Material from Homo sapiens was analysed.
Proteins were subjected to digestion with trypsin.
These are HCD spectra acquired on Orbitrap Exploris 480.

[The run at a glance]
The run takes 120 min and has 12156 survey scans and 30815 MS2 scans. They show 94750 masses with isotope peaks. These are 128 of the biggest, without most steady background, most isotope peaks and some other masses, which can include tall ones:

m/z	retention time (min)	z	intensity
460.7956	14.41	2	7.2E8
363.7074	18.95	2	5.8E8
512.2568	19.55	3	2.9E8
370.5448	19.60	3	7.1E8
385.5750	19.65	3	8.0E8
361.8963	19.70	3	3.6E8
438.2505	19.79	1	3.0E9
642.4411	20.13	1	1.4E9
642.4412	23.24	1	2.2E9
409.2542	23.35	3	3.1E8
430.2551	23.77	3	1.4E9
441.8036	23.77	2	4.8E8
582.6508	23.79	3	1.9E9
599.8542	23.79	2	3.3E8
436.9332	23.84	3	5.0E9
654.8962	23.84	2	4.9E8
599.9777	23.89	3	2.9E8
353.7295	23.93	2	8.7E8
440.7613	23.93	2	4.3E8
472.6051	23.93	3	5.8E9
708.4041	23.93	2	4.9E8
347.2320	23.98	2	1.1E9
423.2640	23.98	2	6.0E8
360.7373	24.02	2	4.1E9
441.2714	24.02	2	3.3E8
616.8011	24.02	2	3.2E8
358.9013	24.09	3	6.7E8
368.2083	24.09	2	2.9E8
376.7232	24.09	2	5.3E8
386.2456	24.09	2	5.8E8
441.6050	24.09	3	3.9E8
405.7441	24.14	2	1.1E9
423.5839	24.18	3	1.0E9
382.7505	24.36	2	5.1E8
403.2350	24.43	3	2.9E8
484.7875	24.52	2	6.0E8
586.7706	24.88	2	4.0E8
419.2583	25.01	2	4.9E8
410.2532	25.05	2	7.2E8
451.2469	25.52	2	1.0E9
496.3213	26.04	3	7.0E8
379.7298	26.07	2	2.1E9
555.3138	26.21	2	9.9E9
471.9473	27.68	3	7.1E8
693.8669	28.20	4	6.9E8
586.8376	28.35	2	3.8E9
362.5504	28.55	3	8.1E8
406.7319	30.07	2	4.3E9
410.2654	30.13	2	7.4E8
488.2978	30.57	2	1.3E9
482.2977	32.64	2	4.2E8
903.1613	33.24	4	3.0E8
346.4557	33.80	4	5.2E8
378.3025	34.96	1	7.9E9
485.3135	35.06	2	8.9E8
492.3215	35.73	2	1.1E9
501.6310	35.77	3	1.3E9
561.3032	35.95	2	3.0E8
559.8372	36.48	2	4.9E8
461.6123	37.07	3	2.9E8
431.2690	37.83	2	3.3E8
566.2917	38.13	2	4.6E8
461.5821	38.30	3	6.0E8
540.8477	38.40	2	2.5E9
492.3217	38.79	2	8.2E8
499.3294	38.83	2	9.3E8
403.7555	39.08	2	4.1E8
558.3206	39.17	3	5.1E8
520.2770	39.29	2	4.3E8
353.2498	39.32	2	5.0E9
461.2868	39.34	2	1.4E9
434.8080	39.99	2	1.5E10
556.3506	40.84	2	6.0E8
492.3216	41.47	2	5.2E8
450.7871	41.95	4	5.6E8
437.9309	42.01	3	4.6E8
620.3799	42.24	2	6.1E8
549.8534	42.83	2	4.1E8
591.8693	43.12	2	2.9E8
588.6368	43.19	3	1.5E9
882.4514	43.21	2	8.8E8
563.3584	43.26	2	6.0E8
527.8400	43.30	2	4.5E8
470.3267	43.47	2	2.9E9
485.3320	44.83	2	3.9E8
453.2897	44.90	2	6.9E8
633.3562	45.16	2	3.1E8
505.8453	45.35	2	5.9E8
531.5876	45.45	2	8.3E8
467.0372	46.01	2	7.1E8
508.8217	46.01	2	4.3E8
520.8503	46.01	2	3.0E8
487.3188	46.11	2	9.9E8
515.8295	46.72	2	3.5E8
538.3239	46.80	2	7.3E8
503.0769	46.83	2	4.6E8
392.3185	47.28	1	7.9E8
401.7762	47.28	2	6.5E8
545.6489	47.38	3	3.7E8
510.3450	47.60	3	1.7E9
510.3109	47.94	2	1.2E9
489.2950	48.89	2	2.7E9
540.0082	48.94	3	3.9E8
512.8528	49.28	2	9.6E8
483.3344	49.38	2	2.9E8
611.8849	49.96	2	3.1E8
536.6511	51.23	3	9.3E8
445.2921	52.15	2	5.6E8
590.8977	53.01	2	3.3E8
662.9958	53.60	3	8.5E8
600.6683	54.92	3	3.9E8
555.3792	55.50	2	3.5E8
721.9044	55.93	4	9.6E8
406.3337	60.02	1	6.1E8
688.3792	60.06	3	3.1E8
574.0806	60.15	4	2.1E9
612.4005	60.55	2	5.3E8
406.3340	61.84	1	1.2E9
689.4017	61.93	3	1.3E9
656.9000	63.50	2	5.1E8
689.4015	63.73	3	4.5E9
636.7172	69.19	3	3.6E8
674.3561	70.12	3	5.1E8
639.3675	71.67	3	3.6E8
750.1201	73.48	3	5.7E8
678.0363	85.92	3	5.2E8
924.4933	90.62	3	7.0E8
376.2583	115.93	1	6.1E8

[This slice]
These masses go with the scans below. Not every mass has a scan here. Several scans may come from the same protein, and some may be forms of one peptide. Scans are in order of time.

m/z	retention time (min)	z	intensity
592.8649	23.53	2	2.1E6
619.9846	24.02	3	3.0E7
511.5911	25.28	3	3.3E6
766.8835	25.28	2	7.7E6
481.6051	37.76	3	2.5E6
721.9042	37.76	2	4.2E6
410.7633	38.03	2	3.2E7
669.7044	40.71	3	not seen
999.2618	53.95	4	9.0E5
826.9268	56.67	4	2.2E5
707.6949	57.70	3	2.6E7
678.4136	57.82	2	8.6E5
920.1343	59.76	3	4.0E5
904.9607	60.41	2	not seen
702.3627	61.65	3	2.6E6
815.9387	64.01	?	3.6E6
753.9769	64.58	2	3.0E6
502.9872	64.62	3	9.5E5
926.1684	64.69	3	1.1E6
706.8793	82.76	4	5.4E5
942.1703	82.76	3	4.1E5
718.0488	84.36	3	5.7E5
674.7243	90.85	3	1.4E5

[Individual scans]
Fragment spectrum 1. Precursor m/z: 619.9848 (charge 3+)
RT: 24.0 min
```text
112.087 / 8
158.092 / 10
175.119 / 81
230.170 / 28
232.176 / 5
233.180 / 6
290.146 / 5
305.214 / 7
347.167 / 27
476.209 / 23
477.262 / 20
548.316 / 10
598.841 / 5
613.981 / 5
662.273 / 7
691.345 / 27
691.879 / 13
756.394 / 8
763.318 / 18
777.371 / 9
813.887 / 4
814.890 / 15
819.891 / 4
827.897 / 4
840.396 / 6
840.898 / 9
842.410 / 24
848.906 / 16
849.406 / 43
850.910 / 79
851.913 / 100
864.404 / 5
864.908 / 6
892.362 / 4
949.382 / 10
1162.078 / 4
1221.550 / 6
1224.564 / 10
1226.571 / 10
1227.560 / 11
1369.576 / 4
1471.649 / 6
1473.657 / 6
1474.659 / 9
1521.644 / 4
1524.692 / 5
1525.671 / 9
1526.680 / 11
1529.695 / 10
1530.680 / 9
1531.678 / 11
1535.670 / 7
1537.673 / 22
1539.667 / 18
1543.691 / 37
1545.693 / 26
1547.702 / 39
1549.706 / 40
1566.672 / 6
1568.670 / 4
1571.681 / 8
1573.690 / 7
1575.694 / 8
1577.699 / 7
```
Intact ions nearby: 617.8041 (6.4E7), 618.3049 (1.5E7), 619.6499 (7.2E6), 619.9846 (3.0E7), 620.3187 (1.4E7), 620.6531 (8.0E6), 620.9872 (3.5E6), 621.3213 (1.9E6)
Best candidate: (+304.21)-GDK(+304.21)GETGEQ(+0.98)GDR, confident
From: Collagen alpha-1(I) chain (COL1A1, P02452)
Fragment ions: imm. R-17 (112.087), y1-17 (158.092), y1 (175.119), y2 (290.146), whole tag (305.214), y3 (347.167), y4 (476.209), b2 (477.262), b5^2+ (548.316), b6^2+ (598.841), precursor-18^3+ (613.981), y6 (662.273), y10^2+ (691.345), b8^2+ (691.879), b9^2+ (756.394), y7 (763.318), b11^2+ (842.410), y8 (892.362), y9 (949.382)

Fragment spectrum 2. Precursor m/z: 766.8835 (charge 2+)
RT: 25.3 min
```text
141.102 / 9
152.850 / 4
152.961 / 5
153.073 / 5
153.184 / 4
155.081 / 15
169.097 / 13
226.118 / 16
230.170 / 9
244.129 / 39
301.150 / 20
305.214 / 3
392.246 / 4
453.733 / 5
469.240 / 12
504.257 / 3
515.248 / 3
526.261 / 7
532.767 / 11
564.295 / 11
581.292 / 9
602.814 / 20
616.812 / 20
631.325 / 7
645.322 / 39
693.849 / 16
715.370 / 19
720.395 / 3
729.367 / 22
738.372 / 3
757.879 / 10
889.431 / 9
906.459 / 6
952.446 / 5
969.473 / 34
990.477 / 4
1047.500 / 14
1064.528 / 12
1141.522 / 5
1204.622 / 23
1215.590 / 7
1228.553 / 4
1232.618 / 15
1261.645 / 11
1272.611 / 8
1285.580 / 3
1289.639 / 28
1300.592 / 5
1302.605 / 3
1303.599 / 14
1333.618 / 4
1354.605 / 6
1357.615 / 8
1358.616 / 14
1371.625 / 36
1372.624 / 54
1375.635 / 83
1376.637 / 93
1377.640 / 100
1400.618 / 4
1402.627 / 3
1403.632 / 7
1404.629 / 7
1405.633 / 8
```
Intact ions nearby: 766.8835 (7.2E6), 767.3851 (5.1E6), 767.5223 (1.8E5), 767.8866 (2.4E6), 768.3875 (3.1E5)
Best candidate: (+304.21)-SGDRGETGPAGPAG, confident
From: Collagen alpha-1(I) chain (COL1A1, P02452)
Fragment ions: y3-18 (226.118), y3 (244.129), y4 (301.150), whole tag (305.214), b1 (392.246), y6 (469.240), b7^2+ (504.257), y7 (526.261), b8^2+ (532.767), b3 (564.295), b9^2+ (581.292), b10^2+ (616.812), b11^2+ (645.322), b12^2+ (693.849), b4 (720.395), b13^2+ (729.367), precursor-18^2+ (757.879), b6-17 (889.431), b6 (906.459), y11-17 (952.446), y11 (969.473), b7-17 (990.477), b8-17 (1047.500), b8 (1064.528), y13 (1141.522), a10 (1204.622), b10-17 (1215.590), b10 (1232.618), a11 (1261.645), b11-17 (1272.611), b11 (1289.639)

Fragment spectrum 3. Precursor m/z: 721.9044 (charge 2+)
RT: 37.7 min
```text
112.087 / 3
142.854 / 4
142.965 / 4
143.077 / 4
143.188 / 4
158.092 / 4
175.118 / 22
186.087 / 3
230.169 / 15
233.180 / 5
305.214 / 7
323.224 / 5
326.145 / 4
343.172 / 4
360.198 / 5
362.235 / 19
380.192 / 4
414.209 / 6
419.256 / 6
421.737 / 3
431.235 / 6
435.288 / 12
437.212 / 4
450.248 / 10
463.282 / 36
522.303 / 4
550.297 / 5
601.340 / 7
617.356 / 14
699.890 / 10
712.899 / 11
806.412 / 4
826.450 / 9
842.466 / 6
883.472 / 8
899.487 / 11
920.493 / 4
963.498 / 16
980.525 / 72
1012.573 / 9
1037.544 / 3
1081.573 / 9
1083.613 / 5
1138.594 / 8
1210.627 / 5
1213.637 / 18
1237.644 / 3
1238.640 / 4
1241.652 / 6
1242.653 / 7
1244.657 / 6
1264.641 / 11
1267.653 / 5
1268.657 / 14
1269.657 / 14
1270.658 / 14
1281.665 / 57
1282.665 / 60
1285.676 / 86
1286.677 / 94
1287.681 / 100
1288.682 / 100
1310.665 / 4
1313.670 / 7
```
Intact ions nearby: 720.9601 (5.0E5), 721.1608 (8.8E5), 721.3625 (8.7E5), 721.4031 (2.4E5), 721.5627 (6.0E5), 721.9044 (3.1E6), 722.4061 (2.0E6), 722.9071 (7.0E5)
Best candidate: (+304.21)-GTPGPQGIAGQR, confident
From: Collagen alpha-1(I) chain (COL1A1, P02452)
Fragment ions: imm. R-17 (112.087), y1-17 (158.092), y1 (175.118), whole tag (305.214), y3-17 (343.172), y3 (360.198), b1 (362.235), PGPQ internal (380.192), y4-17 (414.209), y4 (431.235), a2 (435.288), PGPQG internal (437.212), b2 (463.282), PGPQGI internal (550.297), y6 (601.340), b4 (617.356), precursor-18^2+ (712.899), y8 (826.450), b6 (842.466), y9 (883.472), b7 (899.487), y10-17 (963.498), y10 (980.525), b8 (1012.573), y11 (1081.573), b9 (1083.613)

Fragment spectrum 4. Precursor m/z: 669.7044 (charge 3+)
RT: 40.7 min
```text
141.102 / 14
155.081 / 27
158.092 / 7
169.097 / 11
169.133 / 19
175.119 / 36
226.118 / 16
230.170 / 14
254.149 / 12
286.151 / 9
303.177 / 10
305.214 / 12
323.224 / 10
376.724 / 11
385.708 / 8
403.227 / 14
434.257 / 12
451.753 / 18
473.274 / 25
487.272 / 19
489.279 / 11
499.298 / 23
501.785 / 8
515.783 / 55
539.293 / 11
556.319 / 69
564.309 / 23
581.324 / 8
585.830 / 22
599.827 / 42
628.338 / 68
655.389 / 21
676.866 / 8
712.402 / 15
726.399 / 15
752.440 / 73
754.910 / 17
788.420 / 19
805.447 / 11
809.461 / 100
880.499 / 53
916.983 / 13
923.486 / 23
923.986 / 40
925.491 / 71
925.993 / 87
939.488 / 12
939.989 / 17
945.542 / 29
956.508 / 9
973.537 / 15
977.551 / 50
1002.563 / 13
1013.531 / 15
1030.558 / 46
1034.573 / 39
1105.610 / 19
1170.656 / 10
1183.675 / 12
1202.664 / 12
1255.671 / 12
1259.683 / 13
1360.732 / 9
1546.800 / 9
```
Best candidate: (+304.21)-RGETGPAGPAGPVGPVGAR, confident
From: Collagen alpha-1(I) chain (COL1A1, P02452)
Fragment ions: PA-28 internal (141.102), GP internal (155.081), y1-17 (158.092), PA internal (169.097), y1 (175.119), GPA internal (226.118), GPV internal (254.149), y3-17 (286.151), y3 (303.177), whole tag (305.214), y8^2+ (376.724), b5^2+ (403.227), b6^2+ (451.753), b7^2+ (487.272), y11^2+ (489.279), y5 (499.298), b8^2+ (515.783), y6-17 (539.293), y6 (556.319), b9^2+ (564.309), b10^2+ (599.827), b11^2+ (628.338), y7 (655.389), b12^2+ (676.866), b13^2+ (726.399), y8 (752.440), b14^2+ (754.910), b5-17 (788.420), b5 (805.447), y9 (809.461), y10 (880.499), a7 (945.542), b7-17 (956.508), b7 (973.537), y11 (977.551), a8 (1002.563), b8-17 (1013.531), b8 (1030.558), y12 (1034.573), y13 (1105.610), y14 (1202.664), b11 (1255.671), y15 (1259.683), y16 (1360.732), y18 (1546.800)

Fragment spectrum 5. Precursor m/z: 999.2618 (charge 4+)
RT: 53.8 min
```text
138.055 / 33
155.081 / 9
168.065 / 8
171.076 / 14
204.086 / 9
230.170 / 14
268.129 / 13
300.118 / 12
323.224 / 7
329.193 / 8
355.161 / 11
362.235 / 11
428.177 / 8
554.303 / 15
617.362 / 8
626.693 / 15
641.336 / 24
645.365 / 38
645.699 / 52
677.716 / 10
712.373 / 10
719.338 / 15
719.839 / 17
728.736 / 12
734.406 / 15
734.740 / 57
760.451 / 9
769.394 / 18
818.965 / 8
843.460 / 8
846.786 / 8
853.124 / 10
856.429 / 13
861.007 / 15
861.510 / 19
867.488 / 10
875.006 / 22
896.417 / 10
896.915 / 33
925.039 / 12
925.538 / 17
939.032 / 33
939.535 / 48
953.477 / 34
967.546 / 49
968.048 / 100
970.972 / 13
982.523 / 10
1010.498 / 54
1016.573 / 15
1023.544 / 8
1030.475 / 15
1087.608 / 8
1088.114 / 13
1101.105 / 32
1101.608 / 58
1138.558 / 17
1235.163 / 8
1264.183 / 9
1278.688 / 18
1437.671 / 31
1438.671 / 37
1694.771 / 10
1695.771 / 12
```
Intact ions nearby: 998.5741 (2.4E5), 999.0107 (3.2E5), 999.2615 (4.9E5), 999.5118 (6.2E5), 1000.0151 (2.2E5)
Best candidate: (+304.21)-GIK(+304.21)GHRGFSGLQGP(+15.99)P(+15.99)GP(+15.99)P(+15.99)GSP(+15.99)GEQGPSGASGPAGPR, unlikely
From: Collagen alpha-1(I) chain (COL1A1, P02452), if the peptide is right
Fragment ions: P(+15.99)GE internal (300.118), y3 (329.193), b1 (362.235), P(+15.99)GEQ internal (428.177), y6 (554.303), y7 (641.336), y8 (712.373), y16^2+ (719.338), y16^2+ isotope (719.839), y9 (769.394), b20^3+ (853.124), y10 (856.429), y11 (953.477), y12 (1010.498), y13 (1138.558), y16 (1437.671), y31-17^2+ (1438.671), y19 (1694.771), y19 isotope (1695.771)

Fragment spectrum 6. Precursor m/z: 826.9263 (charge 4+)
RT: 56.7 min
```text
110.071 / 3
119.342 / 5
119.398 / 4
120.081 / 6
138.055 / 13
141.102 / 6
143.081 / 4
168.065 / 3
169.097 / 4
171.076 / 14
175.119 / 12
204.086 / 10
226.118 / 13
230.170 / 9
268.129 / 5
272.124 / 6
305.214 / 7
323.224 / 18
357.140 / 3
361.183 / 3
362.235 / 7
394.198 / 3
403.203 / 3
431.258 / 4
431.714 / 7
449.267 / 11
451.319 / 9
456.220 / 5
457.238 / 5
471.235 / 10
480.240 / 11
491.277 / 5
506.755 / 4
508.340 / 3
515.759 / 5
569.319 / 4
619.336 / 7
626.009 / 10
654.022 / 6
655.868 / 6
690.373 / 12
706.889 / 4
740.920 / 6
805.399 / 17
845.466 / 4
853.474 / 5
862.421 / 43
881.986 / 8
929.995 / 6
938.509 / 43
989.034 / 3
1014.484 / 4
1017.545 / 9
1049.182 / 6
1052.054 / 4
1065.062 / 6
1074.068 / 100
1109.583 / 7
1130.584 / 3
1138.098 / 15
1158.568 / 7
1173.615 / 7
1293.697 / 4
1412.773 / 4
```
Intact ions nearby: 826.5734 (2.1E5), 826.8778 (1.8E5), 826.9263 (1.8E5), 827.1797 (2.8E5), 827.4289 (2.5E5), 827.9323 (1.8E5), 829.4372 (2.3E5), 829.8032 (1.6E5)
Best candidate: (+304.21)-GSP(+15.99)GADGPAGAP(+15.99)GTP(+15.99)GPQGIAGQRGVVGLP(+15.99)GQR, likely
From: Collagen alpha-1(I) chain (COL1A1, P02452), if the peptide is right
Fragment ions: PA-28 internal (141.102), P(+15.99)G-28 internal (143.081), PA internal (169.097), P(+15.99)G internal (171.076), y1 (175.119), PQ internal (226.118), P(+15.99)GP internal (268.129), P(+15.99)GT internal (272.124), whole tag (305.214), P(+15.99)GAD internal (357.140), b1 (362.235), b2-18 (431.258), b2 (449.267), y4-17 (456.220), y17^3+ (569.319), b4 (619.336), y19^3+ (626.009), y13^2+ (655.868), b5 (690.373), y15^2+ (740.920), b6 (805.399), y17^2+ (853.474), b7 (862.421), y18^2+ (881.986), y19-17^2+ (929.995), y19^2+ (938.509), y20^2+ (989.034), y21^2+ (1017.545), y22-18^2+ (1065.062), y22^2+ (1074.068), y23^2+ (1109.583), y24^2+ (1138.098), b11 (1158.568), y25^2+ (1173.615), y13-17 (1293.697)

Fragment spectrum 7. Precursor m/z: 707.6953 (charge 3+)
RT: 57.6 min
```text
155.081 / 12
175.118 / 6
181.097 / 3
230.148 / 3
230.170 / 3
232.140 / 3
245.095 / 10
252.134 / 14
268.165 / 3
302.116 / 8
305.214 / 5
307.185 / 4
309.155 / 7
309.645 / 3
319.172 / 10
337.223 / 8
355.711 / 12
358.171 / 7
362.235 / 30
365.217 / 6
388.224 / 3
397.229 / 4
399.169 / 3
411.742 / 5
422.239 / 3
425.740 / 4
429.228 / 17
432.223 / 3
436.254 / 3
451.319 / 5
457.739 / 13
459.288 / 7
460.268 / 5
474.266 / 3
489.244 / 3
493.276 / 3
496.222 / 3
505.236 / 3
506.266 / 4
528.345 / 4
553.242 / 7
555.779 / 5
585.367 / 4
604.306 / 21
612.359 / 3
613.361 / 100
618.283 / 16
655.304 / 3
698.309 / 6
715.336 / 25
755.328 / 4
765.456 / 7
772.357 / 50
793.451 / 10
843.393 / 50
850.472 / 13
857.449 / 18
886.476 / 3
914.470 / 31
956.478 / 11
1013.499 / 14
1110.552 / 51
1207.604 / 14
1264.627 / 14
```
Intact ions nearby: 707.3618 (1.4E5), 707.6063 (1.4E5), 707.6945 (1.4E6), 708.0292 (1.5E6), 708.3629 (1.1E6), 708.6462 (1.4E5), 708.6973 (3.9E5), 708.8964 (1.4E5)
Best candidate: (+304.21)-GPPGPM(+15.99)GPPGLAGPP(+15.99)GESGR, likely; else (+304.21)-GPPGP(+15.99)MGPPGLAGPP(+15.99)GESGR, unlikely
Localization is not certain.
From: Collagen alpha-1(I) chain (COL1A1, P02452)
Fragment ions for the leading candidate: PG internal (155.081), y1 (175.118), y2 (232.140), PM(+15.99) internal (245.095), PPG internal (252.134), PGL internal (268.165), GPM(+15.99) internal (302.116), whole tag (305.214), GPPG internal (309.155), y6^2+ (309.645), y3 (319.172), y7^2+ (358.171), b1 (362.235), PPGL internal (365.217), PGPM(+15.99) internal (399.169), PPGLA internal (436.254), b2 (459.288), PPGLAG internal (493.276), PPGPM(+15.99) internal (496.222), y5 (505.236), a3 (528.345), PPGPM(+15.99)G internal (553.242), y12^2+ (555.779), a4 (585.367), y13^2+ (604.306), b4 (613.361), y6 (618.283), y7-17 (698.309), y7 (715.336), y8-17 (755.328), y8 (772.357), b6-64 (793.451), y9 (843.393), b7-64 (850.472), b6 (857.449), a7 (886.476), b7 (914.470), y10 (956.478), y11 (1013.499), y12 (1110.552), y13 (1207.604), y14 (1264.627)

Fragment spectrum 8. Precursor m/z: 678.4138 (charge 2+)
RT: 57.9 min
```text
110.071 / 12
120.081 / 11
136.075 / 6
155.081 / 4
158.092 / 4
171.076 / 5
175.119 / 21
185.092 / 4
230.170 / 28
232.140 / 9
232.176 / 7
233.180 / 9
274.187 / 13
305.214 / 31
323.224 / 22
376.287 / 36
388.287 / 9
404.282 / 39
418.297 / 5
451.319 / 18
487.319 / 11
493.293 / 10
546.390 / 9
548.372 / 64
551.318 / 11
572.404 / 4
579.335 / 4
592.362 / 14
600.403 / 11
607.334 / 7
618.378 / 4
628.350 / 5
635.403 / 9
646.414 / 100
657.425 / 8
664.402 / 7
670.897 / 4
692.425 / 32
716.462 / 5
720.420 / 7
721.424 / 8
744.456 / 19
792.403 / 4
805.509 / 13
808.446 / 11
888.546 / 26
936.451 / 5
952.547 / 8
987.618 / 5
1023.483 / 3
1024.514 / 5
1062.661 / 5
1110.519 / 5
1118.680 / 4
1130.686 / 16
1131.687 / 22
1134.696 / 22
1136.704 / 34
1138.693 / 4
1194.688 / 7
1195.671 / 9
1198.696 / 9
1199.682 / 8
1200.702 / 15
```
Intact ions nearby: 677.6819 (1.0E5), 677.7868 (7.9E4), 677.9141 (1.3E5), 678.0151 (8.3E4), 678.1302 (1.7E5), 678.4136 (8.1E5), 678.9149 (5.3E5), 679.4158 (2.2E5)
Best candidate: (+304.21)-VM(+15.99)IGSPK(+304.21), confident
From: Tensin-3 (TNS3, Q68CZ2)
Fragment ions: whole tag (305.214), a1 (376.287), b1 (404.282), y1 (451.319), b2-64 (487.319), y2 (548.372), b2 (551.318), b3-64 (600.403), y3-17 (618.378), y3 (635.403), precursor-64^2+ (646.414), b4-64 (657.425), b3 (664.402), y4 (692.425), b4 (721.424), b5-64 (744.456), y5 (805.509), y6-64 (888.546), y6 (952.547)

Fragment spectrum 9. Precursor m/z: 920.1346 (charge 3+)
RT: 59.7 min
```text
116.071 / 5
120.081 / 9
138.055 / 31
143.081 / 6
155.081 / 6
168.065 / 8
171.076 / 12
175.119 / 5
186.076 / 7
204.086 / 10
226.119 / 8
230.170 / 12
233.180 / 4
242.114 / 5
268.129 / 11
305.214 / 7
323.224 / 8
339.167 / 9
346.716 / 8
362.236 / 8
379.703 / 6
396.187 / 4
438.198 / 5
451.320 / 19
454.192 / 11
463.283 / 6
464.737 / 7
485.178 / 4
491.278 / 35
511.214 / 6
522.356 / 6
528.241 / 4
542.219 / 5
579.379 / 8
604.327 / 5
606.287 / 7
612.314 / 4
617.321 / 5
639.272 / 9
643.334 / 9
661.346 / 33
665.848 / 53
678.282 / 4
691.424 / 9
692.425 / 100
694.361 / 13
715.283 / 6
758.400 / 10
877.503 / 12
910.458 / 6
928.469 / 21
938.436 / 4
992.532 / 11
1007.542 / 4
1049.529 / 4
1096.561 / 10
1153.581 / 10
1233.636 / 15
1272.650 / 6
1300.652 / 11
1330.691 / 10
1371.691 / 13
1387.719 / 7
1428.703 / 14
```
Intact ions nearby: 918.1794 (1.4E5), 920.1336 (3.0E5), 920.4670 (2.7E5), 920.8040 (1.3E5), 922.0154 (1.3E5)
Best candidate: (+304.21)-GEP(+15.99)GPP(+15.99)GPAGFAGPP(+15.99)GADGQP(+15.99)GAK(+304.21), likely
From: Collagen alpha-1(I) chain (COL1A1, P02452), if the peptide is right
Fragment ions: imm. F (120.081), P(+15.99)G-28 internal (143.081), GP internal (155.081), P(+15.99)G internal (171.076), GPA internal (226.119), QP(+15.99) internal (242.114), P(+15.99)GP internal (268.129), whole tag (305.214), P(+15.99)GPA internal (339.167), y4^2+ (346.716), b1 (362.236), P(+15.99)GPAG internal (396.187), P(+15.99)GPP(+15.99)G internal (438.198), y1 (451.320), PP(+15.99)GAD internal (454.192), a2 (463.283), b2 (491.278), PP(+15.99)GADG internal (511.214), y2 (522.356), P(+15.99)GADGQ internal (542.219), y3 (579.379), b3 (604.327), y10^2+ (617.321), b4-18 (643.334), b4 (661.346), y11^2+ (665.848), y4 (692.425), y12^2+ (694.361), b5 (758.400), y6 (877.503), b7-18 (910.458), b7 (928.469), y7 (992.532), y20^2+ (1049.529), b9 (1096.561), b10 (1153.581), y10 (1233.636), a11 (1272.650), b11 (1300.652), y11 (1330.691), b12 (1371.691), y12 (1387.719), b13 (1428.703)

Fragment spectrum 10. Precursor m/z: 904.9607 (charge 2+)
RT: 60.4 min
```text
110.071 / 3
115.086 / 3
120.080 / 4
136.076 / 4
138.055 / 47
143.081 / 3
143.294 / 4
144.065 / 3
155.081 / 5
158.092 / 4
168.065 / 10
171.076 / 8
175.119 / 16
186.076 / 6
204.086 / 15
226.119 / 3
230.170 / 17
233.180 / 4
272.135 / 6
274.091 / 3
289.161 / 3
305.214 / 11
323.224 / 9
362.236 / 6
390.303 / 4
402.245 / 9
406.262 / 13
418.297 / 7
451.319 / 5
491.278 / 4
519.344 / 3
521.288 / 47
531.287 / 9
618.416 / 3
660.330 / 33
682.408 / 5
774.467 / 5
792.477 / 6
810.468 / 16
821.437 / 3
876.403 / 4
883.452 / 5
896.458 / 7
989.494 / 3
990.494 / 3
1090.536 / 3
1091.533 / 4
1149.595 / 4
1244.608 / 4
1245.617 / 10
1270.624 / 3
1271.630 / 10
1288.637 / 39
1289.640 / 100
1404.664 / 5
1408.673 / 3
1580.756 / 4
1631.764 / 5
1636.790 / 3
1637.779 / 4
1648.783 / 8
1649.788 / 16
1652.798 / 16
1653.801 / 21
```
Best candidate: (+304.21)-TDPTTLTDEEINR, confident
From: C-1-tetrahydrofolate synthase, cytoplasmic (MTHFD1, P11586)
Fragment ions: y1-17 (158.092), y1 (175.119), y2-17 (272.135), y2 (289.161), whole tag (305.214), y3 (402.245), b1 (406.262), b2 (521.288), y4 (531.287), y5 (660.330), y7 (876.403), y8 (989.494), y8 isotope (990.494), y9 (1090.536), y9 isotope (1091.533), b8 (1149.595), y11-18 (1270.624), y11 (1288.637)

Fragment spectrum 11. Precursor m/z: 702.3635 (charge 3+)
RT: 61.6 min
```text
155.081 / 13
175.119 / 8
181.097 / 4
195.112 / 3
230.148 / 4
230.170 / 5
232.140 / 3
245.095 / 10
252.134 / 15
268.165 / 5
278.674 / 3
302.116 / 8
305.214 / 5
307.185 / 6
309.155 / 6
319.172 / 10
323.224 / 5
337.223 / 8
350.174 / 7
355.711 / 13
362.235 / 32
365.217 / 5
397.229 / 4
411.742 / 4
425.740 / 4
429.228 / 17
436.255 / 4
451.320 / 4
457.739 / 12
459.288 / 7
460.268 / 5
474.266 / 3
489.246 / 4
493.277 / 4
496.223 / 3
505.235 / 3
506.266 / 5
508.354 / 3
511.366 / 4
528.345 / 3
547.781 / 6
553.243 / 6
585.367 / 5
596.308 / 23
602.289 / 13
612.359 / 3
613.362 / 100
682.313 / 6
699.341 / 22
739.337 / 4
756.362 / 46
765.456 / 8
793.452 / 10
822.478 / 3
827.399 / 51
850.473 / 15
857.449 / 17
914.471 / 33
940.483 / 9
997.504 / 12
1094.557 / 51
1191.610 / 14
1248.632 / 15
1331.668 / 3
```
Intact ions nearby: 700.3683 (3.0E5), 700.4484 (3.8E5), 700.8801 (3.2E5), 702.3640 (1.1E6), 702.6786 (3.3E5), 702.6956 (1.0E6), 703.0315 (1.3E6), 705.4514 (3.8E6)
Best candidate: (+304.21)-GPPGPM(+15.99)GPPGLAGPPGESGR, confident
From: Collagen alpha-1(I) chain (COL1A1, P02452)
Fragment ions: PG internal (155.081), y1 (175.119), PP internal (195.112), y2 (232.140), PM(+15.99) internal (245.095), PPG internal (252.134), PGL internal (268.165), GPM(+15.99) internal (302.116), whole tag (305.214), GPPG internal (309.155), y3 (319.172), y7^2+ (350.174), b1 (362.235), PPGL internal (365.217), PPGLA internal (436.255), b2 (459.288), PPGLAG internal (493.277), PPGPM(+15.99) internal (496.223), y5 (505.235), a3 (528.345), y12^2+ (547.781), PPGPM(+15.99)G internal (553.243), a4 (585.367), y13^2+ (596.308), y6 (602.289), b4 (613.362), y7-17 (682.313), y7 (699.341), y8-17 (739.337), y8 (756.362), b6-64 (793.452), y9 (827.399), b7-64 (850.473), b6 (857.449), b7 (914.471), y10 (940.483), y11 (997.504), y12 (1094.557), y13 (1191.610), y14 (1248.632), y15-64 (1331.668)

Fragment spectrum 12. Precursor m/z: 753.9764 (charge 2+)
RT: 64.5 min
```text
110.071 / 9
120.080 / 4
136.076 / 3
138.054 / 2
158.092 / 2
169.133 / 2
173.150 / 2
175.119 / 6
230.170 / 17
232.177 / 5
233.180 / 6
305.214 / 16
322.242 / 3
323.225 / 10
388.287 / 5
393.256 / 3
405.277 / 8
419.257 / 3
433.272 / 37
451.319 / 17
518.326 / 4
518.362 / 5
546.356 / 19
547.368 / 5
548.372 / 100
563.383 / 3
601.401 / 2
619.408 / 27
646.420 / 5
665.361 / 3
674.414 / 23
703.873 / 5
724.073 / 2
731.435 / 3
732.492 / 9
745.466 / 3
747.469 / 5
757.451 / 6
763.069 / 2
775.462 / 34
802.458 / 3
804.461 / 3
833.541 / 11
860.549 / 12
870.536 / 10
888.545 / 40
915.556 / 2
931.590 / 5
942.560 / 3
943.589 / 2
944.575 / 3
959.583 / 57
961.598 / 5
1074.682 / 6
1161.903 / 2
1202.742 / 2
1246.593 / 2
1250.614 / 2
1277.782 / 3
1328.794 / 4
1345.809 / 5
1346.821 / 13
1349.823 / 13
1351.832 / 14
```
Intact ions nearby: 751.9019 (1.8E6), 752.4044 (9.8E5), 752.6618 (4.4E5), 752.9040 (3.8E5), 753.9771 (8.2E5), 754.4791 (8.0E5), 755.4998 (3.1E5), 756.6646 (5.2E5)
Best candidate: (+304.21)-QLQTLAPK(+304.21), confident
From: 5'-3' exonuclease PLD3 (PLD3, Q8IV08)
Fragment ions: whole tag (305.214), a1 (405.277), b1 (433.272), y1 (451.319), a2 (518.362), b2 (546.356), y2 (548.372), y3-18 (601.401), y3 (619.408), a3 (646.420), b3 (674.414), y4 (732.492), precursor-17^2+ (745.466), a4 (747.469), b4-18 (757.451), b4 (775.462), y5 (833.541), a5 (860.549), b5-18 (870.536), b5 (888.545), a6 (931.590), b6-17 (942.560), y6-18 (943.589), y6-17 (944.575), b6 (959.583), y6 (961.598), y7 (1074.682)

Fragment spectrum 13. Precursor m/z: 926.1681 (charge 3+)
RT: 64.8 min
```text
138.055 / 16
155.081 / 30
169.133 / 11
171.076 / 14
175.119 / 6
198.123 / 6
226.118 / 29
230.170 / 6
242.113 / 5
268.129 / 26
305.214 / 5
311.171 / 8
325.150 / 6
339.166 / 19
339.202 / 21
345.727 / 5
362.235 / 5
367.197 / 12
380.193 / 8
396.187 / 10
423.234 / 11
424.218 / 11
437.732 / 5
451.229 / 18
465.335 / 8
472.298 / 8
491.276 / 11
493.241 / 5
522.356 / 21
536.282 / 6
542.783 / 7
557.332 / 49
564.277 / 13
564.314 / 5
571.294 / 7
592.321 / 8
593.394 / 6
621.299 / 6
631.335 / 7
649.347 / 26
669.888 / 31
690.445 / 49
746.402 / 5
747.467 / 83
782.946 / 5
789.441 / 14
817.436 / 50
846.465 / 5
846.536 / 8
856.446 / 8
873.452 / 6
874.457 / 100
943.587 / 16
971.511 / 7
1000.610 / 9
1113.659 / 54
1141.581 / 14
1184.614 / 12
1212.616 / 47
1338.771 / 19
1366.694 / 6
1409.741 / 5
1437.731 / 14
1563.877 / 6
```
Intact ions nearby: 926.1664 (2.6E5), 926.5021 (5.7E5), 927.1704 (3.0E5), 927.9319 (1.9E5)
Best candidate: (+304.21)-GETGPAGRPGEVGPPGPPGPAGEK(+304.21), probable
From: Collagen alpha-1(I) chain (COL1A1, P02452)
Fragment ions: GPA internal (226.118), whole tag (305.214), b1 (362.235), PGPAG internal (380.193), y6-17^2+ (423.234), b2 (491.276), b9^2+ (564.314), b3 (592.321), b4-18 (631.335), b4 (649.347), b5 (746.402), a6 (789.441), b6 (817.436), a7 (846.465), b7-18 (856.446), b7 (874.457)

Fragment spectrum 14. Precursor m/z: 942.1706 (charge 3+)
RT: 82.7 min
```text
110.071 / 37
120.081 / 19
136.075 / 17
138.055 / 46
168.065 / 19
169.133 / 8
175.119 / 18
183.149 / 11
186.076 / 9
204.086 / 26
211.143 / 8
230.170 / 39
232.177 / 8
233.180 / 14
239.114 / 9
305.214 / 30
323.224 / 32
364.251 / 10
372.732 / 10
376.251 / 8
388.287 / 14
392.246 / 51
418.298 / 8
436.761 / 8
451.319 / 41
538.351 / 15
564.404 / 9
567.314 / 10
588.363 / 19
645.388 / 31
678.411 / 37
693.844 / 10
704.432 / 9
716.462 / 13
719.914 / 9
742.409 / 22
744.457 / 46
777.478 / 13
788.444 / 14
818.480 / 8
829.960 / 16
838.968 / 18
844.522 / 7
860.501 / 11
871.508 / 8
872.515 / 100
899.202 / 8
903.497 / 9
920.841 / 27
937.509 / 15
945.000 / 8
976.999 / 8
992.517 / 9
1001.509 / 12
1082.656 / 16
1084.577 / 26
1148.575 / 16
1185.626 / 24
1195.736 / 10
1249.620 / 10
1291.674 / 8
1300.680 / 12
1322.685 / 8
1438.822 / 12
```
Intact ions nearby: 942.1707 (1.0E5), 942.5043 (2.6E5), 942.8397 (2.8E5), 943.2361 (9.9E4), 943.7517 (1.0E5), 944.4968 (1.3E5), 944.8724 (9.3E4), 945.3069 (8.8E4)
Best candidate: (+304.21)-SPVGVQPILNEHTFC(+57.02)VGM(+15.99)SK(+304.21), confident
From: Haptoglobin-related protein (HPR, P00739)
Fragment ions: imm. H (110.071), imm. F (120.081), PI-28 internal (183.149), PI internal (211.143), HT internal (239.114), whole tag (305.214), a1 (364.251), b1 (392.246), y1 (451.319), y2 (538.351), PILNE internal (567.314), b3 (588.363), b4 (645.388), y4-64 (678.411), y9^2+ (693.844), a5 (716.462), y4 (742.409), b5 (744.457), y5-64 (777.478), b12^2+ (788.444), b13-18^2+ (829.960), b13^2+ (838.968), a6 (844.522), b6 (872.515), b14-18^2+ (903.497), precursor-64^3+ (920.841), y6-64 (937.509), y14-64^2+ (945.000), y14^2+ (976.999), b15^2+ (992.517), y6 (1001.509), b8 (1082.656), y7-64 (1084.577), y7 (1148.575), y8-64 (1185.626), b9 (1195.736), y8 (1249.620), y9-64 (1322.685), b11 (1438.822)

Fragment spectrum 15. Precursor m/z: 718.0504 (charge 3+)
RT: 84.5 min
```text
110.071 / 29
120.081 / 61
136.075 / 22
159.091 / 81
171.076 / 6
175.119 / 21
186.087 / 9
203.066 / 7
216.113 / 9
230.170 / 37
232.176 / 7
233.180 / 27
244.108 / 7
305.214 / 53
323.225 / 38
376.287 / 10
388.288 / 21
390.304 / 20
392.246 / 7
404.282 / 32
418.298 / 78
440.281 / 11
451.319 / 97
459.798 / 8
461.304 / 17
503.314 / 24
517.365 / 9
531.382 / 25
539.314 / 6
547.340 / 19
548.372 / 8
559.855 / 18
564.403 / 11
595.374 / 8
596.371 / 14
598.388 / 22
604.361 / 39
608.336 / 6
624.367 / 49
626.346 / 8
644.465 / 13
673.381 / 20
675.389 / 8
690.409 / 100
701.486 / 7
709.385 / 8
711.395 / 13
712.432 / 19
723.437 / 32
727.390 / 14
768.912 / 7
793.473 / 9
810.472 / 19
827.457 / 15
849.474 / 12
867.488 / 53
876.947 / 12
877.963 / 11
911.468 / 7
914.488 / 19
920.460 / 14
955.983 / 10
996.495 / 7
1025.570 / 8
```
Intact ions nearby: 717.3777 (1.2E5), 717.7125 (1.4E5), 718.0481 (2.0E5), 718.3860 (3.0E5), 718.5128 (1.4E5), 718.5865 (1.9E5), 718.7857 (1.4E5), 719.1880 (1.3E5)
Best candidate: (+304.21)-VGYVSGWGQSDNFK(+304.21), confident
From: Haptoglobin-related protein (HPR, P00739)
Fragment ions: imm. F (120.081), imm. Y (136.075), imm. W (159.091), GQ internal (186.087), SD internal (203.066), GW-28 internal (216.113), GW internal (244.108), whole tag (305.214), a1 (376.287), b1 (404.282), y1 (451.319), b2 (461.304), a3 (596.371), y2 (598.388), b3 (624.367), y3 (712.432), b4 (723.437), b5 (810.472), y4 (827.457), b6-18 (849.474), b6 (867.488), y5 (914.488)

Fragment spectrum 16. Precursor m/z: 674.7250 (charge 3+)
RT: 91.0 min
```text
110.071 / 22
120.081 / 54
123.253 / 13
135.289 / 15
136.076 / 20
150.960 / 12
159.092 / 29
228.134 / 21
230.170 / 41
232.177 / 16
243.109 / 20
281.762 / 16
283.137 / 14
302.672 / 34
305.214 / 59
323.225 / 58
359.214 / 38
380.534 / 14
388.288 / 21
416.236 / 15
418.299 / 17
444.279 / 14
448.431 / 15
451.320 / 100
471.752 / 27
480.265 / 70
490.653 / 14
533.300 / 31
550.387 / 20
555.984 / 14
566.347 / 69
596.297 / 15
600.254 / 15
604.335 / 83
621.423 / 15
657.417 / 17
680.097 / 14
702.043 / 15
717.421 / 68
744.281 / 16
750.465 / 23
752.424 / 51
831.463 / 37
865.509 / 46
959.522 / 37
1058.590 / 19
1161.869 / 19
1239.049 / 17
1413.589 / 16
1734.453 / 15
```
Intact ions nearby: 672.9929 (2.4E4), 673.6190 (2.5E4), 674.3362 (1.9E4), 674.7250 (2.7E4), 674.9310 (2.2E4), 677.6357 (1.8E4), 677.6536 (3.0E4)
Best candidate: (+304.21)-NNALNQVVLWDK(+304.21), confident
From: Signal peptidase complex subunit 3 (SPCS3, P61009)
Fragment ions: imm. W (159.092), whole tag (305.214), y1 (451.320), b2 (533.300), y2 (566.347), b3 (604.335), b4 (717.421), y3 (752.424), b5 (831.463), y4 (865.509), b6 (959.522), b7 (1058.590)

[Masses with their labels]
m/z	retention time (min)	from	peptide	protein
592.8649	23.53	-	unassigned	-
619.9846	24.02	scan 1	(+304.21)-GDK(+304.21)GETGEQ(+0.98)GDR	COL1A1
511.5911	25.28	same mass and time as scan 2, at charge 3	(+304.21)-SGDRGETGPAGPAG	COL1A1
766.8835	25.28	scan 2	(+304.21)-SGDRGETGPAGPAG	COL1A1
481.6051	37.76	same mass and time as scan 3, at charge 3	(+304.21)-GTPGPQGIAGQR	COL1A1
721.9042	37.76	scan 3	(+304.21)-GTPGPQGIAGQR	COL1A1
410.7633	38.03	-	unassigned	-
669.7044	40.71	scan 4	(+304.21)-RGETGPAGPAGPVGPVGAR	COL1A1
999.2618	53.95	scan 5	(+304.21)-GIK(+304.21)GHRGFSGLQGP(+15.99)P(+15.99)GP(+15.99)P(+15.99)GSP(+15.99)GEQGPSGASGPAGPR (only a guess)	COL1A1, if the peptide is right
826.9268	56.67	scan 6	(+304.21)-GSP(+15.99)GADGPAGAP(+15.99)GTP(+15.99)GPQGIAGQRGVVGLP(+15.99)GQR (uncertain)	COL1A1, if the peptide is right
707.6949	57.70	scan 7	(+304.21)-GPPGPM(+15.99)GPPGLAGPP(+15.99)GESGR (site uncertain)	COL1A1
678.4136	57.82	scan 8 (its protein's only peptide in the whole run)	(+304.21)-VM(+15.99)IGSPK(+304.21)	TNS3 (rests on one peptide)
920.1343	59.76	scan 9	(+304.21)-GEP(+15.99)GPP(+15.99)GPAGFAGPP(+15.99)GADGQP(+15.99)GAK(+304.21) (uncertain)	COL1A1, if the peptide is right
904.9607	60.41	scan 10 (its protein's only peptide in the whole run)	(+304.21)-TDPTTLTDEEINR	MTHFD1 (rests on one peptide)
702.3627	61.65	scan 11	(+304.21)-GPPGPM(+15.99)GPPGLAGPPGESGR	COL1A1
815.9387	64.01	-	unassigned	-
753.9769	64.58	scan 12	(+304.21)-QLQTLAPK(+304.21)	PLD3
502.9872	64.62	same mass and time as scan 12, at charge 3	(+304.21)-QLQTLAPK(+304.21)	PLD3
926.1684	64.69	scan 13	(+304.21)-GETGPAGRPGEVGPPGPPGPAGEK(+304.21)	COL1A1
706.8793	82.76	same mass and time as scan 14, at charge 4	(+304.21)-SPVGVQPILNEHTFC(+57.02)VGM(+15.99)SK(+304.21)	HPR
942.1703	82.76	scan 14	(+304.21)-SPVGVQPILNEHTFC(+57.02)VGM(+15.99)SK(+304.21)	HPR
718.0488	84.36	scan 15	(+304.21)-VGYVSGWGQSDNFK(+304.21)	HPR
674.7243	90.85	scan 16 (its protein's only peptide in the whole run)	(+304.21)-NNALNQVVLWDK(+304.21)	SPCS3 (rests on one peptide)

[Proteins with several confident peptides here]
- Scans 1, 2, 3, 4, 7, 11 and 13: 6 peptides of Collagen alpha-1(I) chain (COL1A1, P02452). These scans cover residues 911-934, 947-958, 995-1014, 1063-1084 and 1094-1105 of its 1464 residues. Scans 5, 6 and 9 may belong here too.
- Scans 14 and 15: 2 peptides of Haptoglobin-related protein (HPR, P00739). These scans cover residues 220-233 and 268-287 of its 348 residues.